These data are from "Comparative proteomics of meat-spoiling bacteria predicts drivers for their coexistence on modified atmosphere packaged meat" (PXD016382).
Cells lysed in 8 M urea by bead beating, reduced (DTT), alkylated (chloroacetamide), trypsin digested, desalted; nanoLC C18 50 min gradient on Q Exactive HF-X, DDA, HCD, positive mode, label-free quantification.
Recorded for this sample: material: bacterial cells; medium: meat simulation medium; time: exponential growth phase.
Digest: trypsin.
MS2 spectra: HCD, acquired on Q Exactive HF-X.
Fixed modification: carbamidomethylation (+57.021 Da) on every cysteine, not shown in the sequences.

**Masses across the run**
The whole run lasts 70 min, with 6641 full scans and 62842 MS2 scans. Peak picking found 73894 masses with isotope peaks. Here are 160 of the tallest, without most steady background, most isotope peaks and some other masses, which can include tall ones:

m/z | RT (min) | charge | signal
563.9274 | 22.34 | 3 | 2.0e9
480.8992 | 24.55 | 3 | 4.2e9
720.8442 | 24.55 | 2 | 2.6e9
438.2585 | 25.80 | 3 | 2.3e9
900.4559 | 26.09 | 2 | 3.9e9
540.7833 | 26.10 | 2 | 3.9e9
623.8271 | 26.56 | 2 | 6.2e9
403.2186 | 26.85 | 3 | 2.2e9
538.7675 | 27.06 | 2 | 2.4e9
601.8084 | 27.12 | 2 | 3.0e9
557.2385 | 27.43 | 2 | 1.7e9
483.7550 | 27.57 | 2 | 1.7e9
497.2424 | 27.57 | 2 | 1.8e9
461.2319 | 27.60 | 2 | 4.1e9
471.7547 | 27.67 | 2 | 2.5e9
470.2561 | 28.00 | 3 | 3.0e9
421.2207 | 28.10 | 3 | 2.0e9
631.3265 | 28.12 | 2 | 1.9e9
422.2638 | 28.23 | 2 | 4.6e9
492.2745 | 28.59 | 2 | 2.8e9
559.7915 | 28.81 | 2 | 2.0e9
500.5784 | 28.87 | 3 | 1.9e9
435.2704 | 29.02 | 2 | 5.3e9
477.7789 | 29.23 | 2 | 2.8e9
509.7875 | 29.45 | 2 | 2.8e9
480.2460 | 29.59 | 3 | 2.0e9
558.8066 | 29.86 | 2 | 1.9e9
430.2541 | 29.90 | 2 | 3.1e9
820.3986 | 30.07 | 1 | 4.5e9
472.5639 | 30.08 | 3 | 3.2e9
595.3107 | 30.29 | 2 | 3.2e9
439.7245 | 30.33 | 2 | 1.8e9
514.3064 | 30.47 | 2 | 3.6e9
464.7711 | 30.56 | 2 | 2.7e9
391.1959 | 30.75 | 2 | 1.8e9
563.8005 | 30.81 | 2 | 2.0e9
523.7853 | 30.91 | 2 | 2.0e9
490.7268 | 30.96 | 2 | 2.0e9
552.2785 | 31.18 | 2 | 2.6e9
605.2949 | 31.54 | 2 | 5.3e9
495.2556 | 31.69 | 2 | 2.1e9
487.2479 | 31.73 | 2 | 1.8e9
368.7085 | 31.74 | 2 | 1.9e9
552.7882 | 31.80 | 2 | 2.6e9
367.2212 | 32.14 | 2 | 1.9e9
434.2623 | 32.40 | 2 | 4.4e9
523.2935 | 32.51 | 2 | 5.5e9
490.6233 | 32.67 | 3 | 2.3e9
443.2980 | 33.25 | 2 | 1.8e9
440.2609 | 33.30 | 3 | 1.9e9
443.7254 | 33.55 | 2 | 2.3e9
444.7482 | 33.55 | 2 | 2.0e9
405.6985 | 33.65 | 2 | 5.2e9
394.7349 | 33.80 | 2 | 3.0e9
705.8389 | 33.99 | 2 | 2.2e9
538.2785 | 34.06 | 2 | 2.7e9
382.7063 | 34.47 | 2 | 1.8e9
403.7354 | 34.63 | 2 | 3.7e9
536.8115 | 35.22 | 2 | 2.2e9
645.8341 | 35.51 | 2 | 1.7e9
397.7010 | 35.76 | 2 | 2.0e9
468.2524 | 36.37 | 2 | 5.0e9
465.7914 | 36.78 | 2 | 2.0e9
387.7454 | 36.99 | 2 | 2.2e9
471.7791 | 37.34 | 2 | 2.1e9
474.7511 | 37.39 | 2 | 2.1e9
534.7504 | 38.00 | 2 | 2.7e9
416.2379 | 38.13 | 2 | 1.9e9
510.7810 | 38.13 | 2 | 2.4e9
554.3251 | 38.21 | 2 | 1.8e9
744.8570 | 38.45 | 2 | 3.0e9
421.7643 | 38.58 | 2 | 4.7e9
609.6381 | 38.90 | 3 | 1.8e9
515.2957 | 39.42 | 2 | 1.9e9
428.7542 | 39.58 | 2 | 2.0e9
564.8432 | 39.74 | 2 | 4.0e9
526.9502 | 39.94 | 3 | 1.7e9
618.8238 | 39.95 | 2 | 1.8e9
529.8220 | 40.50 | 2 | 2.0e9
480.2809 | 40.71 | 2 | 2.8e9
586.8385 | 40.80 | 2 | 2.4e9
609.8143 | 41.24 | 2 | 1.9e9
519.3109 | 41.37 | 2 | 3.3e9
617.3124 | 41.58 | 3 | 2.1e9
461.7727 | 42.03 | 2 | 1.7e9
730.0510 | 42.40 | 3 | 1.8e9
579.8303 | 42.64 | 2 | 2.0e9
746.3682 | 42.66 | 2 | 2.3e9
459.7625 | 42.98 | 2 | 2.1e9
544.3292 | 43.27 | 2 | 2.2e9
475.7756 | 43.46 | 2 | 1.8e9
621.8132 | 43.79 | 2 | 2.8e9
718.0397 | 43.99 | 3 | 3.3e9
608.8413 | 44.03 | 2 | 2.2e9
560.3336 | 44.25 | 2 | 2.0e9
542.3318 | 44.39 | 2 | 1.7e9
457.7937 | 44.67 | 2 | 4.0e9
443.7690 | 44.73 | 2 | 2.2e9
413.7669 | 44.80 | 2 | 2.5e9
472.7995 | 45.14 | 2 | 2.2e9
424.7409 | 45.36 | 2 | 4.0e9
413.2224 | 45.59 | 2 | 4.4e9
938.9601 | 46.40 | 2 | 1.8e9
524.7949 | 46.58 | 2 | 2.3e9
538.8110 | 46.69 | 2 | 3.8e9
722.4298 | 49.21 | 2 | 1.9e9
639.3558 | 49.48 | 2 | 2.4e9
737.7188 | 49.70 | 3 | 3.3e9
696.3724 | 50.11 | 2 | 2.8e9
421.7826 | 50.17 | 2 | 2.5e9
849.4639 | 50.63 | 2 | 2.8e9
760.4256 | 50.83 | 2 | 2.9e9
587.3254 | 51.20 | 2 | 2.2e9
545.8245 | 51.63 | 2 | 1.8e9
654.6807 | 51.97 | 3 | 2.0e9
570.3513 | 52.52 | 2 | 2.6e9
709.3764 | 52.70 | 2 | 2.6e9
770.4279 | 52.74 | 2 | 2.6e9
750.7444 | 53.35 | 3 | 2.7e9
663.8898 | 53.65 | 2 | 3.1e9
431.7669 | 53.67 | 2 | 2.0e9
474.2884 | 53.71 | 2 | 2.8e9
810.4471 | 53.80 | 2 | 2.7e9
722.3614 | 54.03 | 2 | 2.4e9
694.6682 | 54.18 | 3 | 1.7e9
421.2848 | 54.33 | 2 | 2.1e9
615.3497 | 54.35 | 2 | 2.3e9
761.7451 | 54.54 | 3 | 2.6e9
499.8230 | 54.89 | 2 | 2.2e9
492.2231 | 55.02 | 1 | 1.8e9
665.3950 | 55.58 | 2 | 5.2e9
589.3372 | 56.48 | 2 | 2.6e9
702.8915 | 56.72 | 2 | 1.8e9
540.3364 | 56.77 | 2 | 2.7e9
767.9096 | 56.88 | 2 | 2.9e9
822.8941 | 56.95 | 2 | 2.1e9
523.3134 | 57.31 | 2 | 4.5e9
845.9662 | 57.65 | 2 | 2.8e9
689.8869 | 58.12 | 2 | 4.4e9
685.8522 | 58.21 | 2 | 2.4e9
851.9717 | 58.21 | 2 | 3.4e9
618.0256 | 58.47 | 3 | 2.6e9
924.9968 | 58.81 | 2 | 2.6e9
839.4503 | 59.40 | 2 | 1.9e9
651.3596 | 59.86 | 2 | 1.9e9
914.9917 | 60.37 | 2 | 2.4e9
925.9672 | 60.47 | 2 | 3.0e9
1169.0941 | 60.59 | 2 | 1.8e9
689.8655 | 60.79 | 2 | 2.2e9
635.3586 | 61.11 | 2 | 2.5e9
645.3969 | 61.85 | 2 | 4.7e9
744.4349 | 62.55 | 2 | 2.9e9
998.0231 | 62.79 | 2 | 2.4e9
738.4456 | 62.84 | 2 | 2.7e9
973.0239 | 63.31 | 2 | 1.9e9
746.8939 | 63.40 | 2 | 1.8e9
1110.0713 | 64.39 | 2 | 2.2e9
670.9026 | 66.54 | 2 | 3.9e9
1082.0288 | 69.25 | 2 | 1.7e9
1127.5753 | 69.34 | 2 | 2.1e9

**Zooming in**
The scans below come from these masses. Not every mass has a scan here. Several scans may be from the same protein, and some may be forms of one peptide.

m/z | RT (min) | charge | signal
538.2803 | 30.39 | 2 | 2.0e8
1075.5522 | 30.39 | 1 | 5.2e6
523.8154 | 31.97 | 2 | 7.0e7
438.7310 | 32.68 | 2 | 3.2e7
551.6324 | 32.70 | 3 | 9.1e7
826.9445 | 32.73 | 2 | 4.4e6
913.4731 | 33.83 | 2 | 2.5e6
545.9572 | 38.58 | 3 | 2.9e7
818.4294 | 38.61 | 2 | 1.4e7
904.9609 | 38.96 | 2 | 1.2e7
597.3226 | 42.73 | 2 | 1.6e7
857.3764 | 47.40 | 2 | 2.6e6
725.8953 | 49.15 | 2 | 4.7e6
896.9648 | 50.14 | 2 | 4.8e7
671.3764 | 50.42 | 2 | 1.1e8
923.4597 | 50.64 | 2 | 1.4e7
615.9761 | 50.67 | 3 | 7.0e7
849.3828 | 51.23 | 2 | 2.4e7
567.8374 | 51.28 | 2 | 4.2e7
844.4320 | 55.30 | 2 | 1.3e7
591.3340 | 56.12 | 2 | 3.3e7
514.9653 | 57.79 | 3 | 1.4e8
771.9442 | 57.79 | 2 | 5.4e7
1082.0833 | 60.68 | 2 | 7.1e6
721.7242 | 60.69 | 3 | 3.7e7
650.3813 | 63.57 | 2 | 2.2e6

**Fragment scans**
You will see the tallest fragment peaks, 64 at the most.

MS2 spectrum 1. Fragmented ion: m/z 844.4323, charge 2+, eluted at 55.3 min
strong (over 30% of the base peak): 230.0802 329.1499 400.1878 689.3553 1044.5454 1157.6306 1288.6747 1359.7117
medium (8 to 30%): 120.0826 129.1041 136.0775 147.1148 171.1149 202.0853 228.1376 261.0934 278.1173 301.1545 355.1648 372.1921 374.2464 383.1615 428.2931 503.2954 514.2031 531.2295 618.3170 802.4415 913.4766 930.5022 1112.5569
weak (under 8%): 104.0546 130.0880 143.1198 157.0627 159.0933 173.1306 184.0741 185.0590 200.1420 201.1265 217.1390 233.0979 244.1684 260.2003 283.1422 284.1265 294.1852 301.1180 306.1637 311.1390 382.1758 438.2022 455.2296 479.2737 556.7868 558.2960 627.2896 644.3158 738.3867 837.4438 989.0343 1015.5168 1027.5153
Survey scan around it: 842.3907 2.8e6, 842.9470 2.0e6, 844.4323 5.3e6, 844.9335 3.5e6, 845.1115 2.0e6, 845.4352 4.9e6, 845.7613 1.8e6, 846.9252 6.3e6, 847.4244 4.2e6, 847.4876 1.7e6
Peaks accounted for: -
Matches: unidentified

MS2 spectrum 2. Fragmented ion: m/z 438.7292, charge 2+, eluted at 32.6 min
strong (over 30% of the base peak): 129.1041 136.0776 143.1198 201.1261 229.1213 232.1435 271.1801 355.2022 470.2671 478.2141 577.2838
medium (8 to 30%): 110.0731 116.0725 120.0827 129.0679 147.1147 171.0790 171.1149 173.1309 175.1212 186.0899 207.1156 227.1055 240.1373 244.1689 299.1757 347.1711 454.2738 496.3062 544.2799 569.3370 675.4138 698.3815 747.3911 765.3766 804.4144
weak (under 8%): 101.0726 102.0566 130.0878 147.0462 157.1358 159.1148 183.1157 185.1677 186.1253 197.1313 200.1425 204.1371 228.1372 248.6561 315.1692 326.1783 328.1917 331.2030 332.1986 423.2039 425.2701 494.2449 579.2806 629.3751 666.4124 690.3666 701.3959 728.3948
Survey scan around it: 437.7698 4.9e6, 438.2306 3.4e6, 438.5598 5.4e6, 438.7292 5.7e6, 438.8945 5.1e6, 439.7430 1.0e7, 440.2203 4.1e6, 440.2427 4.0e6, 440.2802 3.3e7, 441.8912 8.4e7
Peaks accounted for: {"175.1212": "y1", "232.1435": "y2", "347.1711": "y3", "478.2141": "y4", "577.2838": "y5", "690.3666": "y6", "747.3911": "y7", "804.4144": "y8", "129.0679": "b2", "186.0899": "b3", "299.1757": "b4", "101.0726": "a2", "271.1801": "a4", "228.1372": "GGI internal"}
Matches: {"AGGIVMDGR picked at isotope +1": "99%"}

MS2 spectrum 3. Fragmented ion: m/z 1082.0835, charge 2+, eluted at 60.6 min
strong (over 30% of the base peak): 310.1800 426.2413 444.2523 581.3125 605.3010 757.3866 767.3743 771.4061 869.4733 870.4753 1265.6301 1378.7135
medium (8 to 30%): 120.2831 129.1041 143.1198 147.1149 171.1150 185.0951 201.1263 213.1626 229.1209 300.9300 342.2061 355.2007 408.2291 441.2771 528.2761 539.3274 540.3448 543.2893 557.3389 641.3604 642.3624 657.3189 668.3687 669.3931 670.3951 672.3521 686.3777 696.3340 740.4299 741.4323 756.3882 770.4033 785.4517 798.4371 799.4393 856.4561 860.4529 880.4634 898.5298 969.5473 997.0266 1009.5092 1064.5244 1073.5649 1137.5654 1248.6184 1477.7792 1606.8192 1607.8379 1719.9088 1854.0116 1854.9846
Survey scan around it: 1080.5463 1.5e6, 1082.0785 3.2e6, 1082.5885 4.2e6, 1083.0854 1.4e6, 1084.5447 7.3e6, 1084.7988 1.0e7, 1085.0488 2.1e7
Peaks accounted for: {"147.1149": "y1", "310.1800": "y2", "581.3125": "y4", "696.3340": "y5", "767.3743": "y6", "880.4634": "y7", "1009.5092": "y8", "1137.5654": "y9", "1265.6301": "y10", "1378.7135": "y11", "1477.7792": "y12", "1606.8192": "y13", "1719.9088": "y14", "860.4529": "y14++", "997.0266": "y17++", "171.1150": "b2", "444.2523": "b5", "557.3389": "b6", "686.3777": "b7", "785.4517": "b8", "898.5298": "b9", "129.1041": "y1-H2O", "355.2007": "b4-H2O", "426.2413": "b5-H2O", "539.3274": "b6-H2O", "668.3687": "b7-H2O", "143.1198": "a2", "1073.5649": "precursor-NH3++", "201.1263": "EV-CO internal", "213.1626": "VL internal", "229.1209": "EV internal", "342.2061": "LEV internal"}
Matches: {"GITTALEVLQQEIADRDYK": "99%"}

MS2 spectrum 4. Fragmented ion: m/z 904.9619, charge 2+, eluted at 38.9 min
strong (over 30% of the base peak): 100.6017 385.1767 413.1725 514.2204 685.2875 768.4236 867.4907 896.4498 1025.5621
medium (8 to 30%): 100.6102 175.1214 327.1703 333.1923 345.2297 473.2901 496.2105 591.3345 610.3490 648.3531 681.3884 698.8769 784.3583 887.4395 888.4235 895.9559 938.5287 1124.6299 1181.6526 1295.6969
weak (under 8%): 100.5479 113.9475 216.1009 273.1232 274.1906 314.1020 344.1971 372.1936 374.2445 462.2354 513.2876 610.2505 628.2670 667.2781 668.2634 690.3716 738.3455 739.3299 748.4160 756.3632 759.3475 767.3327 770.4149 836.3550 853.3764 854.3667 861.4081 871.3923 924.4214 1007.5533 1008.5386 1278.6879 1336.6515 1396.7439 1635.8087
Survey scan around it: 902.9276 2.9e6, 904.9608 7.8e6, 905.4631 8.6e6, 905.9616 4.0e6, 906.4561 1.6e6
Peaks accounted for: {"175.1214": "y1", "274.1906": "y2", "345.2297": "y3", "473.2901": "y4", "610.3490": "y5", "681.3884": "y6", "768.4236": "y7", "867.4907": "y8", "938.5287": "y9", "1025.5621": "y10", "513.2876": "y10++", "1124.6299": "y11", "1181.6526": "y12", "591.3345": "y12++", "1295.6969": "y13", "648.3531": "y13++", "1396.7439": "y14", "698.8769": "y14++", "748.4160": "y15++", "314.1020": "b3", "413.1725": "b4", "514.2204": "b5", "628.2670": "b6", "685.2875": "b7", "784.3583": "b8", "871.3923": "b9", "1007.5533": "y10-H2O", "1008.5386": "y10-NH3", "690.3716": "y14-NH3++", "496.2105": "b5-H2O", "610.2505": "b6-H2O", "667.2781": "b7-H2O", "668.2634": "b7-NH3", "767.3327": "b8-NH3", "853.3764": "b9-H2O", "854.3667": "b9-NH3", "924.4214": "b10-H2O", "385.1767": "a4", "756.3632": "a8", "895.9559": "precursor-H2O++", "896.4498": "precursor-NH3++", "216.1009": "TN internal", "273.1232": "TNG internal", "372.1936": "VTNG internal"}
Matches: {"(pyro)-QSDVTNGVSAVSAHQAVR": "99%"}

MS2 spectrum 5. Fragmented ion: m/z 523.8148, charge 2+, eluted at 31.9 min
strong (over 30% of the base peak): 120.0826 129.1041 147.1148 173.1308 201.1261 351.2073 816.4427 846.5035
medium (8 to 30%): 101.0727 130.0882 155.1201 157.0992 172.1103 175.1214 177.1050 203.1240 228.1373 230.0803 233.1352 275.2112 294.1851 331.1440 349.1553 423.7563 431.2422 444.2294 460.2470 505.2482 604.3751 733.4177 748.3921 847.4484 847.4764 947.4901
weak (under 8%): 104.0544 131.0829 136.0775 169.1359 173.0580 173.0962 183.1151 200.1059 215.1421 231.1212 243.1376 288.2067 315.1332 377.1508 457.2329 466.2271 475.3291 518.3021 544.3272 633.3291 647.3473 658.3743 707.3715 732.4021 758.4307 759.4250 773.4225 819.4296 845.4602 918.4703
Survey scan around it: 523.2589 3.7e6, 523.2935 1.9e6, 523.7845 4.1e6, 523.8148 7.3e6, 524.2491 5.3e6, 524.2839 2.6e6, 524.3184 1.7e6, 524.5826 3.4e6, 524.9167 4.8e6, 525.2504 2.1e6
Peaks accounted for: {"147.1148": "y1", "275.2112": "y2", "475.3291": "y4", "604.3751": "y5", "733.4177": "y6", "846.5035": "y7", "423.7563": "y7++", "201.1261": "b2", "129.1041": "y1-H2O", "130.0882": "y1-NH3", "183.1151": "b2-H2O", "173.1308": "a2"}
Matches: {"SIIEETVKK": "99%"}
Looks chimeric with: VGAATETELR (2+, m/z 523.78): b2 157.0992, y1 175.1214, b3 228.1373, y2 288.2067, y4 518.3021, y5 647.3473, y6 748.3921, y7 819.4296, y9 947.4901

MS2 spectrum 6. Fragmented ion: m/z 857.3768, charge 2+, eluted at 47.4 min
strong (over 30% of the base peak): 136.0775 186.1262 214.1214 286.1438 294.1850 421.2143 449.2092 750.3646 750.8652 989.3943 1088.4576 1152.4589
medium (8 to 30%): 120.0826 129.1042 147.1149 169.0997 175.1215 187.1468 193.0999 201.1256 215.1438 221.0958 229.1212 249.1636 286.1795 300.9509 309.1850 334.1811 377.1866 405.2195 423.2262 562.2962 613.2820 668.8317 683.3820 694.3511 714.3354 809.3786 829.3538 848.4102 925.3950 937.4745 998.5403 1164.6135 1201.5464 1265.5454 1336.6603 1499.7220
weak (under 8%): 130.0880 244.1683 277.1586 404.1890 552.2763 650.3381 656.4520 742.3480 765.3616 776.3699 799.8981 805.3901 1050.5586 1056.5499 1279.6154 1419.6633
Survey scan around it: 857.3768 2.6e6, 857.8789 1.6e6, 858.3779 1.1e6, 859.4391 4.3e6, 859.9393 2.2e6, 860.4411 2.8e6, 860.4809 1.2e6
Peaks accounted for: {"175.1215": "y1", "613.2820": "y5", "714.3354": "y6", "829.3538": "y7", "989.3943": "y8", "1152.4589": "y9", "1265.5454": "y10", "229.1212": "b2", "286.1438": "b3", "449.2092": "b4", "562.2962": "b5", "650.3381": "y6-CH4SO", "765.3616": "y7-CH4SO", "925.3950": "y8-CH4SO", "1088.4576": "y9-CH4SO", "1201.5464": "y10-CH4SO", "201.1256": "a2", "421.2143": "a4", "334.1811": "LGY internal", "136.0775": "immonium Y"}
Matches: {"DLGYIYCDTGAM(ox)YR": "99%"}

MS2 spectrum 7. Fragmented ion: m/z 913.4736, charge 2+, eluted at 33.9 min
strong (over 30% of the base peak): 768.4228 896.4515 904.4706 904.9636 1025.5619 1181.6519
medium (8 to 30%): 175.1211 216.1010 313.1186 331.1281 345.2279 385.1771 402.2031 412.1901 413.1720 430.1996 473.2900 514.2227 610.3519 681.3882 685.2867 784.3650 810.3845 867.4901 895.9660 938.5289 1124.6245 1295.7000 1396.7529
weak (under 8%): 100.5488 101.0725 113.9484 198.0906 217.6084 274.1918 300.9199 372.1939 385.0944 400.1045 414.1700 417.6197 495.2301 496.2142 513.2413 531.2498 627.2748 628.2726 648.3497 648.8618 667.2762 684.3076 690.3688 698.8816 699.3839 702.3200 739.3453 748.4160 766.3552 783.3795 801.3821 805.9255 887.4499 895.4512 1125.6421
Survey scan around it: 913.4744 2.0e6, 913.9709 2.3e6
Relative to scan 4, this peptide measures about 17.02 Da heavier. Shared peaks include that scan's y10, y11, y12, y13, y13++, y14, y14++ and y15++. Shifted by that mass: that scan's b3 to 331.1281, b4 to 430.1996, b5 to 531.2498, b7 to 702.3200, b8 to 801.3821.
Peaks accounted for: {"175.1211": "y1", "274.1918": "y2", "345.2279": "y3", "473.2900": "y4", "610.3519": "y5", "681.3882": "y6", "768.4228": "y7", "867.4901": "y8", "938.5289": "y9", "1025.5619": "y10", "1124.6245": "y11", "1181.6519": "y12", "1295.7000": "y13", "648.3497": "y13++", "1396.7529": "y14", "698.8816": "y14++", "748.4160": "y15++", "805.9255": "y16++", "216.1010": "b2", "331.1281": "b3", "430.1996": "b4", "531.2498": "b5", "702.3200": "b7", "801.3821": "b8", "690.3688": "y14-NH3++", "198.0906": "b2-H2O", "313.1186": "b3-H2O", "412.1901": "b4-H2O", "413.1720": "b4-NH3", "513.2413": "b5-H2O", "514.2227": "b5-NH3", "627.2748": "b6-H2O", "628.2726": "b6-NH3", "684.3076": "b7-H2O", "685.2867": "b7-NH3", "783.3795": "b8-H2O", "784.3650": "b8-NH3", "101.0725": "a1", "402.2031": "a4", "904.4706": "precursor-H2O++", "904.9636": "precursor-NH3++", "372.1939": "VTNG internal", "699.3839": "y14++ iso1"}
Matches: {"QSDVTNGVSAVSAHQAVR": "99%"}

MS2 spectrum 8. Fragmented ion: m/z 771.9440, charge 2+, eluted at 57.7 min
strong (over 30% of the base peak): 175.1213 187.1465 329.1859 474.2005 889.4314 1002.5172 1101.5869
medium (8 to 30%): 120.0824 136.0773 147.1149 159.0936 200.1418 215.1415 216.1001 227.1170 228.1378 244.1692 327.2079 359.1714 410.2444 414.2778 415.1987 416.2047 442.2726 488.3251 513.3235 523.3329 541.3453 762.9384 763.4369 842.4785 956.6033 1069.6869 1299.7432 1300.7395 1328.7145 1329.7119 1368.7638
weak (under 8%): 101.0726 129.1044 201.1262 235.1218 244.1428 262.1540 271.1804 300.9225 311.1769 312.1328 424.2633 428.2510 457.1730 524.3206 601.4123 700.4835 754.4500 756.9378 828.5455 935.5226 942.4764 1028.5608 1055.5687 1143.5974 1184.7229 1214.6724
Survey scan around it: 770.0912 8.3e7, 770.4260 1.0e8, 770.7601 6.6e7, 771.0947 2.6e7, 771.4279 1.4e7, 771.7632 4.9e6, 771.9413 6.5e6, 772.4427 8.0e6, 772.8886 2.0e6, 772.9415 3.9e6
Peaks accounted for: {"175.1213": "y1", "488.3251": "y4", "601.4123": "y5", "700.4835": "y6", "828.5455": "y7", "956.6033": "y8", "1069.6869": "y9", "1184.7229": "y10", "1299.7432": "y11", "244.1428": "b2", "359.1714": "b3", "474.2005": "b4", "942.4764": "b8", "1055.5687": "b9", "1368.7638": "b12", "271.1804": "y2-NH3", "227.1170": "b2-NH3", "457.1730": "b4-NH3", "762.9384": "precursor-H2O++", "763.4369": "precursor-NH3++", "101.0726": "immonium Q", "1300.7395": "y11 iso1"}
Matches: {"SRDDLQQVISLLR": "99%"}

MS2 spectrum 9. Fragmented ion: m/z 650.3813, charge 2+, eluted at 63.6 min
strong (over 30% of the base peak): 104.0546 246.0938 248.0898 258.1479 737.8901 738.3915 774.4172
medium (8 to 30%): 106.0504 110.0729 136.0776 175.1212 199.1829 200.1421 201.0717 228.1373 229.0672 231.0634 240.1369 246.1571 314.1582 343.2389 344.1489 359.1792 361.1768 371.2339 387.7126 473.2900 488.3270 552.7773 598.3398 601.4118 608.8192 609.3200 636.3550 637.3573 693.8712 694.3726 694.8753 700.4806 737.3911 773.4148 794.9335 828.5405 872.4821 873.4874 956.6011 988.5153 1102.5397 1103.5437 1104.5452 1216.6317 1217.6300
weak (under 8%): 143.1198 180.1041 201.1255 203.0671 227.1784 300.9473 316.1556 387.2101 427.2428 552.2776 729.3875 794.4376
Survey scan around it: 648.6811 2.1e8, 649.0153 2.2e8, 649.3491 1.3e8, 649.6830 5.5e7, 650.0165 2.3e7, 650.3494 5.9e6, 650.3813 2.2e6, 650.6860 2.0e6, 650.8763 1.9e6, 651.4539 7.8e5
Compared with scan 8, this peptide measures about 243.13 Da lighter. Shared peaks include that scan's y1, y4, y5, y6, y7 and y8.
Peaks accounted for: {"175.1212": "y1", "488.3270": "y4", "601.4118": "y5", "700.4806": "y6", "828.5405": "y7", "956.6011": "y8", "231.0634": "b2", "344.1489": "b3", "203.0671": "a2", "316.1556": "a3"}
Matches: {"DDLQQVISLLR": "90%"}

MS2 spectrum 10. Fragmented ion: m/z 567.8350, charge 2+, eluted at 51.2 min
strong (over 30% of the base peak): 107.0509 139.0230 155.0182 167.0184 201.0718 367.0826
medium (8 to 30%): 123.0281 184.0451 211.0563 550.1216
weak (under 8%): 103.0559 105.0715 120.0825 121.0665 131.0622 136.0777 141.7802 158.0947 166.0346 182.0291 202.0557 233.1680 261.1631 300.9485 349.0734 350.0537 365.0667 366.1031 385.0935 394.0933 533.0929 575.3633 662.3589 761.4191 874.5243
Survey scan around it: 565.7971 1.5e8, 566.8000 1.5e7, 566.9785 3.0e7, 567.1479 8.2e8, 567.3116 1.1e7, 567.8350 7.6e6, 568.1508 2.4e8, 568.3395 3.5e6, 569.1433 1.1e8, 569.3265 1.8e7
Peaks accounted for: {"662.3589": "y6", "761.4191": "y7", "261.1631": "b2", "158.0947": "y1-NH3", "233.1680": "a2", "120.0825": "immonium F"}
Matches: {"IFLVASVTER": "30%"}

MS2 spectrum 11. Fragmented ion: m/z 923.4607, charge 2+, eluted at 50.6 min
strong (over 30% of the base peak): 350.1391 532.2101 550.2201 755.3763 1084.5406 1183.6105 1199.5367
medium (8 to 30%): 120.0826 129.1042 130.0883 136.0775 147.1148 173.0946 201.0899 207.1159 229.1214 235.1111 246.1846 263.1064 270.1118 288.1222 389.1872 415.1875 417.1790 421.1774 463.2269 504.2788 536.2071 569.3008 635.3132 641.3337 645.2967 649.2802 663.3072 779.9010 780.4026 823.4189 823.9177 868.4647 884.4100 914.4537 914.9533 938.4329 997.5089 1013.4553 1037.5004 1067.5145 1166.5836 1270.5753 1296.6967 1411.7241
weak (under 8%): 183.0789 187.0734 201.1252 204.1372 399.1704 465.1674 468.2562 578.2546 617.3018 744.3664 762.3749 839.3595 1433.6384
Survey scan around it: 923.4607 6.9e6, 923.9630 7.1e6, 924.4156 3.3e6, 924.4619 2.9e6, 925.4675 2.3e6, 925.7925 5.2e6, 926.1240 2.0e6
Peaks accounted for: {"147.1148": "y1", "246.1846": "y2", "641.3337": "y5", "755.3763": "y6", "868.4647": "y7", "997.5089": "y8", "1084.5406": "y9", "1183.6105": "y10", "1296.6967": "y11", "1411.7241": "y12", "779.9010": "y13++", "823.4189": "y14++", "201.0899": "b2", "288.1222": "b3", "550.2201": "b5", "663.3072": "b6", "762.3749": "b7", "129.1042": "y1-H2O", "130.0883": "y1-NH3", "1067.5145": "y9-NH3", "1166.5836": "y10-NH3", "183.0789": "b2-H2O", "270.1118": "b3-H2O", "417.1790": "b4-H2O", "532.2101": "b5-H2O", "645.2967": "b6-H2O", "744.3664": "b7-H2O", "173.0946": "a2", "635.3132": "a6", "914.4537": "precursor-H2O++", "914.9533": "precursor-NH3++", "201.1252": "DI-CO internal", "207.1159": "SF-CO internal", "229.1214": "DI internal", "235.1111": "SF internal", "263.1064": "FD internal", "350.1391": "SFD internal", "421.1774": "ASFD internal", "463.2269": "SFDI internal", "120.0826": "immonium F", "780.4026": "y13++ iso1", "823.9177": "y14++ iso1"}
Matches: {"EASFDIVSEINHEEVK": "99%"}
Looks chimeric with: ADIDYAWEEADTTYGK (2+, m/z 924.41): b2 187.0734, y2 204.1372, b4 415.1875, y5 569.3008, b5 578.2546, y8 884.4100, y9 1013.4553, y10 1199.5367, y11 1270.5753, y12 1433.6384

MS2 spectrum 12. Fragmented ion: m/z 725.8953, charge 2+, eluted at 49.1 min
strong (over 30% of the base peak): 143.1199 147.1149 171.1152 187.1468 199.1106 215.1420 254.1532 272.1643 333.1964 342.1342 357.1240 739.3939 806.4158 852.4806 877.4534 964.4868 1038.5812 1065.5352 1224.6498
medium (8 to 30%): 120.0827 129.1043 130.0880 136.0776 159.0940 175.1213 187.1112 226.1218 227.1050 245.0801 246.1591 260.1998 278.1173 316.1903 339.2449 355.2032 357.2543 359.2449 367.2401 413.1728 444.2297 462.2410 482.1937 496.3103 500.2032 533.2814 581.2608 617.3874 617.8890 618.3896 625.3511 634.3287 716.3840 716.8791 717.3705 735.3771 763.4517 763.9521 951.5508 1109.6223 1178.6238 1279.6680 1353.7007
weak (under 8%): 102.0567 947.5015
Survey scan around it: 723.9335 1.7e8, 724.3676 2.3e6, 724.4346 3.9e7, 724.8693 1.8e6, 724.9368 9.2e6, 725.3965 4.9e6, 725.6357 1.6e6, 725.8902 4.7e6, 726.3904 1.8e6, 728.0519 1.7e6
Peaks accounted for: -
Matches: unidentified

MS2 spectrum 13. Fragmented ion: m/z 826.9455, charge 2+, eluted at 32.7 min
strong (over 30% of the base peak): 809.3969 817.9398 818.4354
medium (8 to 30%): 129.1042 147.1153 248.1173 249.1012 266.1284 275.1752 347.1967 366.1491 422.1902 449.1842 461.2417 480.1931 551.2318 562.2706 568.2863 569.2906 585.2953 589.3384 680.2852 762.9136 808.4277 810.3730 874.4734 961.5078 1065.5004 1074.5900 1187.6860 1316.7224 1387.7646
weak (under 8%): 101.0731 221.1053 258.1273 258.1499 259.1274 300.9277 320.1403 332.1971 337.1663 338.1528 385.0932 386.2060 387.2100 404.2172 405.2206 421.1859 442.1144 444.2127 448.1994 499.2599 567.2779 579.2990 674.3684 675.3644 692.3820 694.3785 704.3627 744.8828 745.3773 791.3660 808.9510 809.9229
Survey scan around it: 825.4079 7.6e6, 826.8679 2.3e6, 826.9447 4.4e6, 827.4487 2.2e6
Peaks accounted for: {"147.1153": "y1", "332.1971": "y3", "461.2417": "y4", "589.3384": "y5", "704.3627": "y6", "874.4734": "y8", "961.5078": "y9", "1074.5900": "y10", "1187.6860": "y11", "1316.7224": "y12", "1387.7646": "y13", "694.3785": "y13++", "762.9136": "y14++", "266.1284": "b2", "337.1663": "b3", "579.2990": "b5", "692.3820": "b6", "129.1042": "y1-H2O", "444.2127": "y4-NH3", "248.1173": "b2-H2O", "249.1012": "b2-NH3", "320.1403": "b3-NH3", "448.1994": "b4-H2O", "449.1842": "b4-NH3", "562.2706": "b5-NH3", "674.3684": "b6-H2O", "744.8828": "b14-H2O++", "745.3773": "b14-NH3++", "101.0731": "a1", "817.9398": "precursor-H2O++", "818.4354": "precursor-NH3++", "258.1499": "KE internal", "338.1528": "HAE internal"}
Matches: {"QHAELISGIDKENAK": "99%"}

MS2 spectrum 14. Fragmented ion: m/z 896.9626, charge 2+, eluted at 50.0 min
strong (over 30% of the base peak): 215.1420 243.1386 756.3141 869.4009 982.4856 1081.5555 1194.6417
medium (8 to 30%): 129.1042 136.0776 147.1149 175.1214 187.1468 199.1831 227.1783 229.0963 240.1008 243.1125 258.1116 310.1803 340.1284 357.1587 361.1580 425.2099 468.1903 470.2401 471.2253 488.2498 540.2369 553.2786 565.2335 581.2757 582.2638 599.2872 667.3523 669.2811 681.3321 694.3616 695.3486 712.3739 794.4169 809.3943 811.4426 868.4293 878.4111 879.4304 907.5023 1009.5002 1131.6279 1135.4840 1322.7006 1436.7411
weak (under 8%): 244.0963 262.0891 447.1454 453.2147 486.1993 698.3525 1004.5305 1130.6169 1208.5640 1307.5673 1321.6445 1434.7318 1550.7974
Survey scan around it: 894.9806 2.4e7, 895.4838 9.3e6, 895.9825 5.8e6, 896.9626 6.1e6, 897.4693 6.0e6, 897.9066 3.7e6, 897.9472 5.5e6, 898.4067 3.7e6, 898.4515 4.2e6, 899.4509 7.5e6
Peaks accounted for: {"147.1149": "y1", "310.1803": "y2", "425.2099": "y3", "540.2369": "y4", "669.2811": "y5", "756.3141": "y6", "869.4009": "y7", "982.4856": "y8", "1081.5555": "y9", "1194.6417": "y10", "1322.7006": "y11", "1436.7411": "y12", "1550.7974": "y13", "243.1386": "b2", "471.2253": "b4", "599.2872": "b5", "712.3739": "b6", "811.4426": "b7", "129.1042": "y1-H2O", "453.2147": "b4-H2O", "581.2757": "b5-H2O", "582.2638": "b5-NH3", "694.3616": "b6-H2O", "695.3486": "b6-NH3", "794.4169": "b7-NH3", "907.5023": "b8-NH3", "215.1420": "a2", "199.1831": "LI-CO internal", "227.1783": "LI internal", "229.0963": "NN internal", "243.1125": "NQ internal", "244.0963": "EN internal", "357.1587": "NNQ internal", "447.1454": "SEDD internal", "470.2401": "NNQL internal", "486.1993": "ENNQ internal", "136.0776": "immonium Y"}
Matches: {"IENNQLVLISEDDYK": "99%"}

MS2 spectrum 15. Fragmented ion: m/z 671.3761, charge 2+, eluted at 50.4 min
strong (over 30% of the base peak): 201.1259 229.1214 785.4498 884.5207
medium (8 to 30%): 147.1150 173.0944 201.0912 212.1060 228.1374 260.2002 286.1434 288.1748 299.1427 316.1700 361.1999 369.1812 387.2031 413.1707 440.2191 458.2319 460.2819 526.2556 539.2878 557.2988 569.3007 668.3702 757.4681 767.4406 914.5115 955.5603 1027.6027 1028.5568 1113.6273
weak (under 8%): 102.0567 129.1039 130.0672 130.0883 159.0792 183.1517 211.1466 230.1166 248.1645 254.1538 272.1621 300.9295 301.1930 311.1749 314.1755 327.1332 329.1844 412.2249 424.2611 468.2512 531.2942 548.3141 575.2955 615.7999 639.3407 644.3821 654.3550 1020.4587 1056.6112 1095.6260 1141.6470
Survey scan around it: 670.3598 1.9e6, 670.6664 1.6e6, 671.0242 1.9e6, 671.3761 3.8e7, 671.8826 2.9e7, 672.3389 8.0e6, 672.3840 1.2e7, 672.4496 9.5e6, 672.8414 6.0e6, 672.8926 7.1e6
Peaks accounted for: {"147.1150": "y1", "260.2002": "y2", "460.2819": "y4", "785.4498": "y7", "884.5207": "y8", "955.5603": "y9", "1056.6112": "y10", "1113.6273": "y11", "229.1214": "b2", "286.1434": "b3", "458.2319": "b5", "557.2988": "b6", "767.4406": "b8", "129.1039": "y1-H2O", "130.0883": "y1-NH3", "654.3550": "y6-H2O", "1095.6260": "y11-H2O", "548.3141": "y11-H2O++", "369.1812": "b4-H2O", "440.2191": "b5-H2O", "539.2878": "b6-H2O", "201.1259": "a2", "159.0792": "GT internal", "173.0944": "TA internal", "183.1517": "LP-CO internal", "211.1466": "LP internal", "212.1060": "GTA-H2O internal", "230.1166": "GTA internal", "254.1538": "IGT-H2O internal", "272.1621": "IGT internal", "329.1844": "GTAV internal", "413.1707": "PDAE internal", "526.2556": "PDAEI internal", "102.0567": "immonium E"}
Matches: {"DIGTAVLPDAEIK": "99%"}
Looks chimeric with: AEINFVVTGYTK (2+, m/z 671.37): b2 201.0912, y2 248.1645, b3 314.1755, y4 468.2512, y5 569.3007, y6 668.3702, y8 914.5115, y9 1028.5568, y10 1141.6470

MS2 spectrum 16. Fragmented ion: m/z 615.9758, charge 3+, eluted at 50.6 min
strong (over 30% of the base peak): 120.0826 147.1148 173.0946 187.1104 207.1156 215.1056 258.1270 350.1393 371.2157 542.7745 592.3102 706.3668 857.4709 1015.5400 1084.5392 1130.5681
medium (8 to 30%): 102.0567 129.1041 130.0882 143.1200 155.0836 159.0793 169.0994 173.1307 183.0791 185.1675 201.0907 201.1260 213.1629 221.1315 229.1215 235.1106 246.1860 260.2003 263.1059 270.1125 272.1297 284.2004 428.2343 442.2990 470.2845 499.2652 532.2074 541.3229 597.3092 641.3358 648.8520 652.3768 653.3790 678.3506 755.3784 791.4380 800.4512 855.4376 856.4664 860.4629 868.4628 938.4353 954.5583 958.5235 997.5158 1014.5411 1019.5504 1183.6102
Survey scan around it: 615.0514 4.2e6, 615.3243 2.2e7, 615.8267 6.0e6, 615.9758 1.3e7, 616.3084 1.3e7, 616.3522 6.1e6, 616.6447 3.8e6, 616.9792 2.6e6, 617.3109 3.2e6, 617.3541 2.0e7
Same neutral mass as scan 11, at another charge and at about the same time. Recurring here: that scan's y1, y2, y5, y6, y7, y8, y9 and y10.
Peaks accounted for: {"147.1148": "y1", "246.1860": "y2", "641.3358": "y5", "755.3784": "y6", "868.4628": "y7", "997.5158": "y8", "1084.5392": "y9", "542.7745": "y9++", "1183.6102": "y10", "592.3102": "y10++", "648.8520": "y11++", "706.3668": "y12++", "201.0907": "b2", "129.1041": "y1-H2O", "130.0882": "y1-NH3", "183.0791": "b2-H2O", "270.1125": "b3-H2O", "532.2074": "b5-H2O", "102.0567": "a1", "173.0946": "a2", "350.1393": "SFD internal", "120.0826": "immonium F"}
Matches: {"EASFDIVSEINHEEVK": "99%"}
Looks chimeric with: VDGTGFGTSFLK (2+, m/z 614.82): b2 215.1056, y2 260.2003, b3 272.1297, y6 652.3768, y8 856.4664, y10 1014.5411

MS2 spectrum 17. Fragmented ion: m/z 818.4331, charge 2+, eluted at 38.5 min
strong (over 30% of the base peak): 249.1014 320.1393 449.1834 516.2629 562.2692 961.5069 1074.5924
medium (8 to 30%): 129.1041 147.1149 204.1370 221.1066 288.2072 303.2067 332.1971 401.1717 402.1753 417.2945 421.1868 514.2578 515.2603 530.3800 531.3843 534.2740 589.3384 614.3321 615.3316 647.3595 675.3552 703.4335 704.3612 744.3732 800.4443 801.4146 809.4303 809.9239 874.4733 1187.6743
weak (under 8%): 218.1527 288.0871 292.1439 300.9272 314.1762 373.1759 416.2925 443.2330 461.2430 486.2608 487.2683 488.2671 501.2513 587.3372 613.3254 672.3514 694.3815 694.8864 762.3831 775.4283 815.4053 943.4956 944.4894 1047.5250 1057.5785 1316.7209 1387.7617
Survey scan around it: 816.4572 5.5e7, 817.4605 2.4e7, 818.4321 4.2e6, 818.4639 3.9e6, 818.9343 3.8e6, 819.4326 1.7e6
Against scan 13, this peptide measures about 17.02 Da lighter. Recurring here: that scan's y6, y8, y9, y10, y11, y12, y13 and y13++. Moved by the same mass: that scan's b2 to 249.1014, b3 to 320.1393, b5 to 562.2692, b6 to 675.3552.
Peaks accounted for: {"147.1149": "y1", "218.1527": "y2", "332.1971": "y3", "461.2430": "y4", "589.3384": "y5", "704.3612": "y6", "874.4733": "y8", "961.5069": "y9", "1074.5924": "y10", "1187.6743": "y11", "1316.7209": "y12", "1387.7617": "y13", "694.3815": "y13++", "249.1014": "b2", "320.1393": "b3", "449.1834": "b4", "562.2692": "b5", "675.3552": "b6", "762.3831": "b7", "1047.5250": "b10", "129.1041": "y1-H2O", "443.2330": "y4-H2O", "943.4956": "y9-H2O", "744.3732": "b7-H2O", "515.2603": "b10-H2O++", "221.1066": "a2", "292.1439": "a3", "421.1868": "a4", "534.2740": "a5", "647.3595": "a6", "809.4303": "precursor-H2O++", "809.9239": "precursor-NH3++", "314.1762": "AEL internal", "373.1759": "DKE internal", "486.2608": "IDKE internal", "694.8864": "y13++ iso1"}
Matches: {"(pyro)-QHAELISGIDKENAK": "99%"}

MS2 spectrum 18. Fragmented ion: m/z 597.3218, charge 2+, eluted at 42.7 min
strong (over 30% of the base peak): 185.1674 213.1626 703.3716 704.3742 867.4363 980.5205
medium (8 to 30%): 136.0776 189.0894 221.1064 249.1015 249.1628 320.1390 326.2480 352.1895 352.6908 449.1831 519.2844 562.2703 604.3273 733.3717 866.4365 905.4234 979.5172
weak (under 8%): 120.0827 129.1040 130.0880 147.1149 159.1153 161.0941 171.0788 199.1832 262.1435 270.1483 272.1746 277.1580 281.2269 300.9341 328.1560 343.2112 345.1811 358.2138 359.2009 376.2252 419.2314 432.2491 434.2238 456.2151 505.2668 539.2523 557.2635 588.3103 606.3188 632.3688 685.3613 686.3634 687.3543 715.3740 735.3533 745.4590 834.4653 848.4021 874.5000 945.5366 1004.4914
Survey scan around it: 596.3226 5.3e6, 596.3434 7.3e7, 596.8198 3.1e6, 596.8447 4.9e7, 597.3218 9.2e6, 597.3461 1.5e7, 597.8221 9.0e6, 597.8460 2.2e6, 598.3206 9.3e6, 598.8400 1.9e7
Against scan 17, this peptide measures about 442.22 Da lighter. Recurring here: scan 17's b2, b3, b4, b5 and y1. Moved by the same mass: scan 17's y6 to 262.1435 (y2 here), y8 to 432.2491 (y4 here), y9 to 519.2844 (y5 here), y10 to 632.3688 (y6 here), y11 to 745.4590 (y7 here).
Peaks accounted for: {"147.1149": "y1", "262.1435": "y2", "432.2491": "y4", "519.2844": "y5", "632.3688": "y6", "745.4590": "y7", "874.5000": "y8", "945.5366": "y9", "249.1015": "b2", "320.1390": "b3", "449.1831": "b4", "562.2703": "b5", "129.1040": "y1-H2O", "130.0880": "y1-NH3", "221.1064": "a2", "588.3103": "precursor-H2O++"}
Matches: {"(pyro)-QHAELISGIDK": "90%"}
Looks chimeric with: LVLYPTEQTK (2+, m/z 596.34): b2 213.1626, b3 326.2480, y3 376.2252, y4 505.2668, y5 606.3188, y6 703.3716, y7 866.4365, y8 979.5172

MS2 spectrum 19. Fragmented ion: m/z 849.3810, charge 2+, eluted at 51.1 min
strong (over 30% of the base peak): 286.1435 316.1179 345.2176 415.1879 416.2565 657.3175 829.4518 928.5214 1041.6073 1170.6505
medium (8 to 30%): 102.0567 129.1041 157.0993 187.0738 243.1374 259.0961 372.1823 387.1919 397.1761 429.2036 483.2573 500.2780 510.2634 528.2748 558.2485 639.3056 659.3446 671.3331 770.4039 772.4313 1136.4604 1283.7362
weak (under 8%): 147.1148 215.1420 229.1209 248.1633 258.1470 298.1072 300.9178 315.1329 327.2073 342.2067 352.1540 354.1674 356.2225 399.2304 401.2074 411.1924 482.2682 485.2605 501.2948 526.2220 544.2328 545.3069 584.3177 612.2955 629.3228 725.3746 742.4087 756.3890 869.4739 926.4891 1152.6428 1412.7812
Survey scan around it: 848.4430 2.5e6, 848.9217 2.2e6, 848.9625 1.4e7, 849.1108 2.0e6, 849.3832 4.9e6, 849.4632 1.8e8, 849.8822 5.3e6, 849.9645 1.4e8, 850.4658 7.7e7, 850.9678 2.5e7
Against scan 6, this peptide measures about 15.99 Da lighter. Recurring here: scan 6's b2 and b3. Shifted by that mass: scan 6's y9 to 1136.4604.
Peaks accounted for: {"1136.4604": "y9", "229.1209": "b2", "286.1435": "b3", "258.1470": "a3"}
Matches: {"DLGYIYCDTGAMYR": "60%"}

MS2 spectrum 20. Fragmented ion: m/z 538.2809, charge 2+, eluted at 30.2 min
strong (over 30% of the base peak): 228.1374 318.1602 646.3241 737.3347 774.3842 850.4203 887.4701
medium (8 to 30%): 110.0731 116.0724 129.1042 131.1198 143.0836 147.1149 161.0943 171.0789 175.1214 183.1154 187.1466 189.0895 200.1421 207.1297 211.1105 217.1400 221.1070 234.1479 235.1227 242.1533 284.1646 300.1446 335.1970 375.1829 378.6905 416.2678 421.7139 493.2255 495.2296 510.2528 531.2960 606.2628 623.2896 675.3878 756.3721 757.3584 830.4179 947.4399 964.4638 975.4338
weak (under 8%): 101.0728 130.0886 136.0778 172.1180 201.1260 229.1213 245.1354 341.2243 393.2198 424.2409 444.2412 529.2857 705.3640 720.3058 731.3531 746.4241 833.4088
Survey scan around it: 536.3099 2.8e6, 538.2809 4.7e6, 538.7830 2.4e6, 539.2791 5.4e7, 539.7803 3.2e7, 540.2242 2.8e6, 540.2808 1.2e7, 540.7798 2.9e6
Peaks accounted for: {"175.1214": "y1", "416.2678": "y3", "531.2960": "y4", "646.3241": "y5", "774.3842": "y6", "887.4701": "y7", "444.2412": "y7++", "189.0895": "b2", "756.3721": "y6-H2O", "757.3584": "y6-NH3", "378.6905": "y6-H2O++", "171.0789": "b2-H2O", "284.1646": "b3-H2O", "161.0943": "a2", "101.0728": "immonium Q"}
Matches: {"STIQDDQIR": "99%"}
Looks chimeric with: LNLNQCTSK (2+, m/z 539.28): y1 147.1149, b2 228.1374, y2 234.1479, y3 335.1970, b3 341.2243, y4 495.2296, y5 623.2896, y6 737.3347, y7 850.4203, y8 964.4638

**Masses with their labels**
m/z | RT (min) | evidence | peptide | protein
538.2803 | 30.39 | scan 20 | STIQDDQIR | Nucleotide-binding protein RAK27_17345 (A0AAW9KE67)
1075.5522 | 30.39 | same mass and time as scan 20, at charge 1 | STIQDDQIR | Nucleotide-binding protein RAK27_17345 (A0AAW9KE67)
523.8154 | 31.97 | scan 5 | SIIEETVKK | cmk
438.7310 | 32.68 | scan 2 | AGGIVMDGR picked at isotope +1 | cmk
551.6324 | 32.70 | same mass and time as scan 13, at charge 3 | QHAELISGIDKENAK | Nucleotide-binding protein RAK27_17345 (A0AAW9KE67)
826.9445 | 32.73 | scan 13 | QHAELISGIDKENAK | Nucleotide-binding protein RAK27_17345 (A0AAW9KE67)
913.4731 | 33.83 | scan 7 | QSDVTNGVSAVSAHQAVR | cmk
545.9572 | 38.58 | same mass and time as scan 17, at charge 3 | (pyro)-QHAELISGIDKENAK | Nucleotide-binding protein RAK27_17345 (A0AAW9KE67)
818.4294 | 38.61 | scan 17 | (pyro)-QHAELISGIDKENAK | Nucleotide-binding protein RAK27_17345 (A0AAW9KE67)
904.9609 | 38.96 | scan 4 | (pyro)-QSDVTNGVSAVSAHQAVR | cmk
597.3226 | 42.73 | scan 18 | (pyro)-QHAELISGIDK | Nucleotide-binding protein RAK27_17345 (A0AAW9KE67)
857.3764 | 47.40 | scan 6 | DLGYIYCDTGAM(ox)YR | cmk
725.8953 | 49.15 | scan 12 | unassigned | -
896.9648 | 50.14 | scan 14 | IENNQLVLISEDDYK | Nucleotide-binding protein RAK27_17345 (A0AAW9KE67)
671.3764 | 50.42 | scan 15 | DIGTAVLPDAEIK | cmk
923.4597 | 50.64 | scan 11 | EASFDIVSEINHEEVK | Nucleotide-binding protein RAK27_17345 (A0AAW9KE67)
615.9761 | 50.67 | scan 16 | EASFDIVSEINHEEVK | Nucleotide-binding protein RAK27_17345 (A0AAW9KE67)
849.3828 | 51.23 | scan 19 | DLGYIYCDTGAMYR (uncertain) | cmk, if the peptide is right
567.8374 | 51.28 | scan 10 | IFLVASVTER (only a guess) | cmk, if the peptide is right
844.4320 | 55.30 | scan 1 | unassigned | -
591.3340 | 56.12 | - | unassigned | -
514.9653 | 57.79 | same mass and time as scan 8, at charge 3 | SRDDLQQVISLLR | Nucleotide-binding protein RAK27_17345 (A0AAW9KE67)
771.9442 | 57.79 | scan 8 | SRDDLQQVISLLR | Nucleotide-binding protein RAK27_17345 (A0AAW9KE67)
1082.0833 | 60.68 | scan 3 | GITTALEVLQQEIADRDYK | cmk
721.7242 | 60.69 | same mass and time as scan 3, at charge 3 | GITTALEVLQQEIADRDYK | cmk
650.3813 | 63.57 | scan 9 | DDLQQVISLLR | Nucleotide-binding protein RAK27_17345 (A0AAW9KE67)

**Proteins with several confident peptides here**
- Scans 2, 3, 4, 5, 6, 7 and 15: 6 peptides of Cytidylate kinase (cmk, A0AAW9K8D0). These scans cover residues 28-41, 93-110, 123-144, 166-184 and 218-226 of its 226 residues. Scans 10 and 19 may belong here too.
- Scans 8, 9, 11, 13, 14, 16, 17, 18 and 20: 7 peptides of Nucleotide-binding protein RAK27_17345 (RAK27_17345, A0AAW9KE67). These scans cover residues 4-19, 44-58, 95-109, 124-132 and 137-149 of its 163 residues.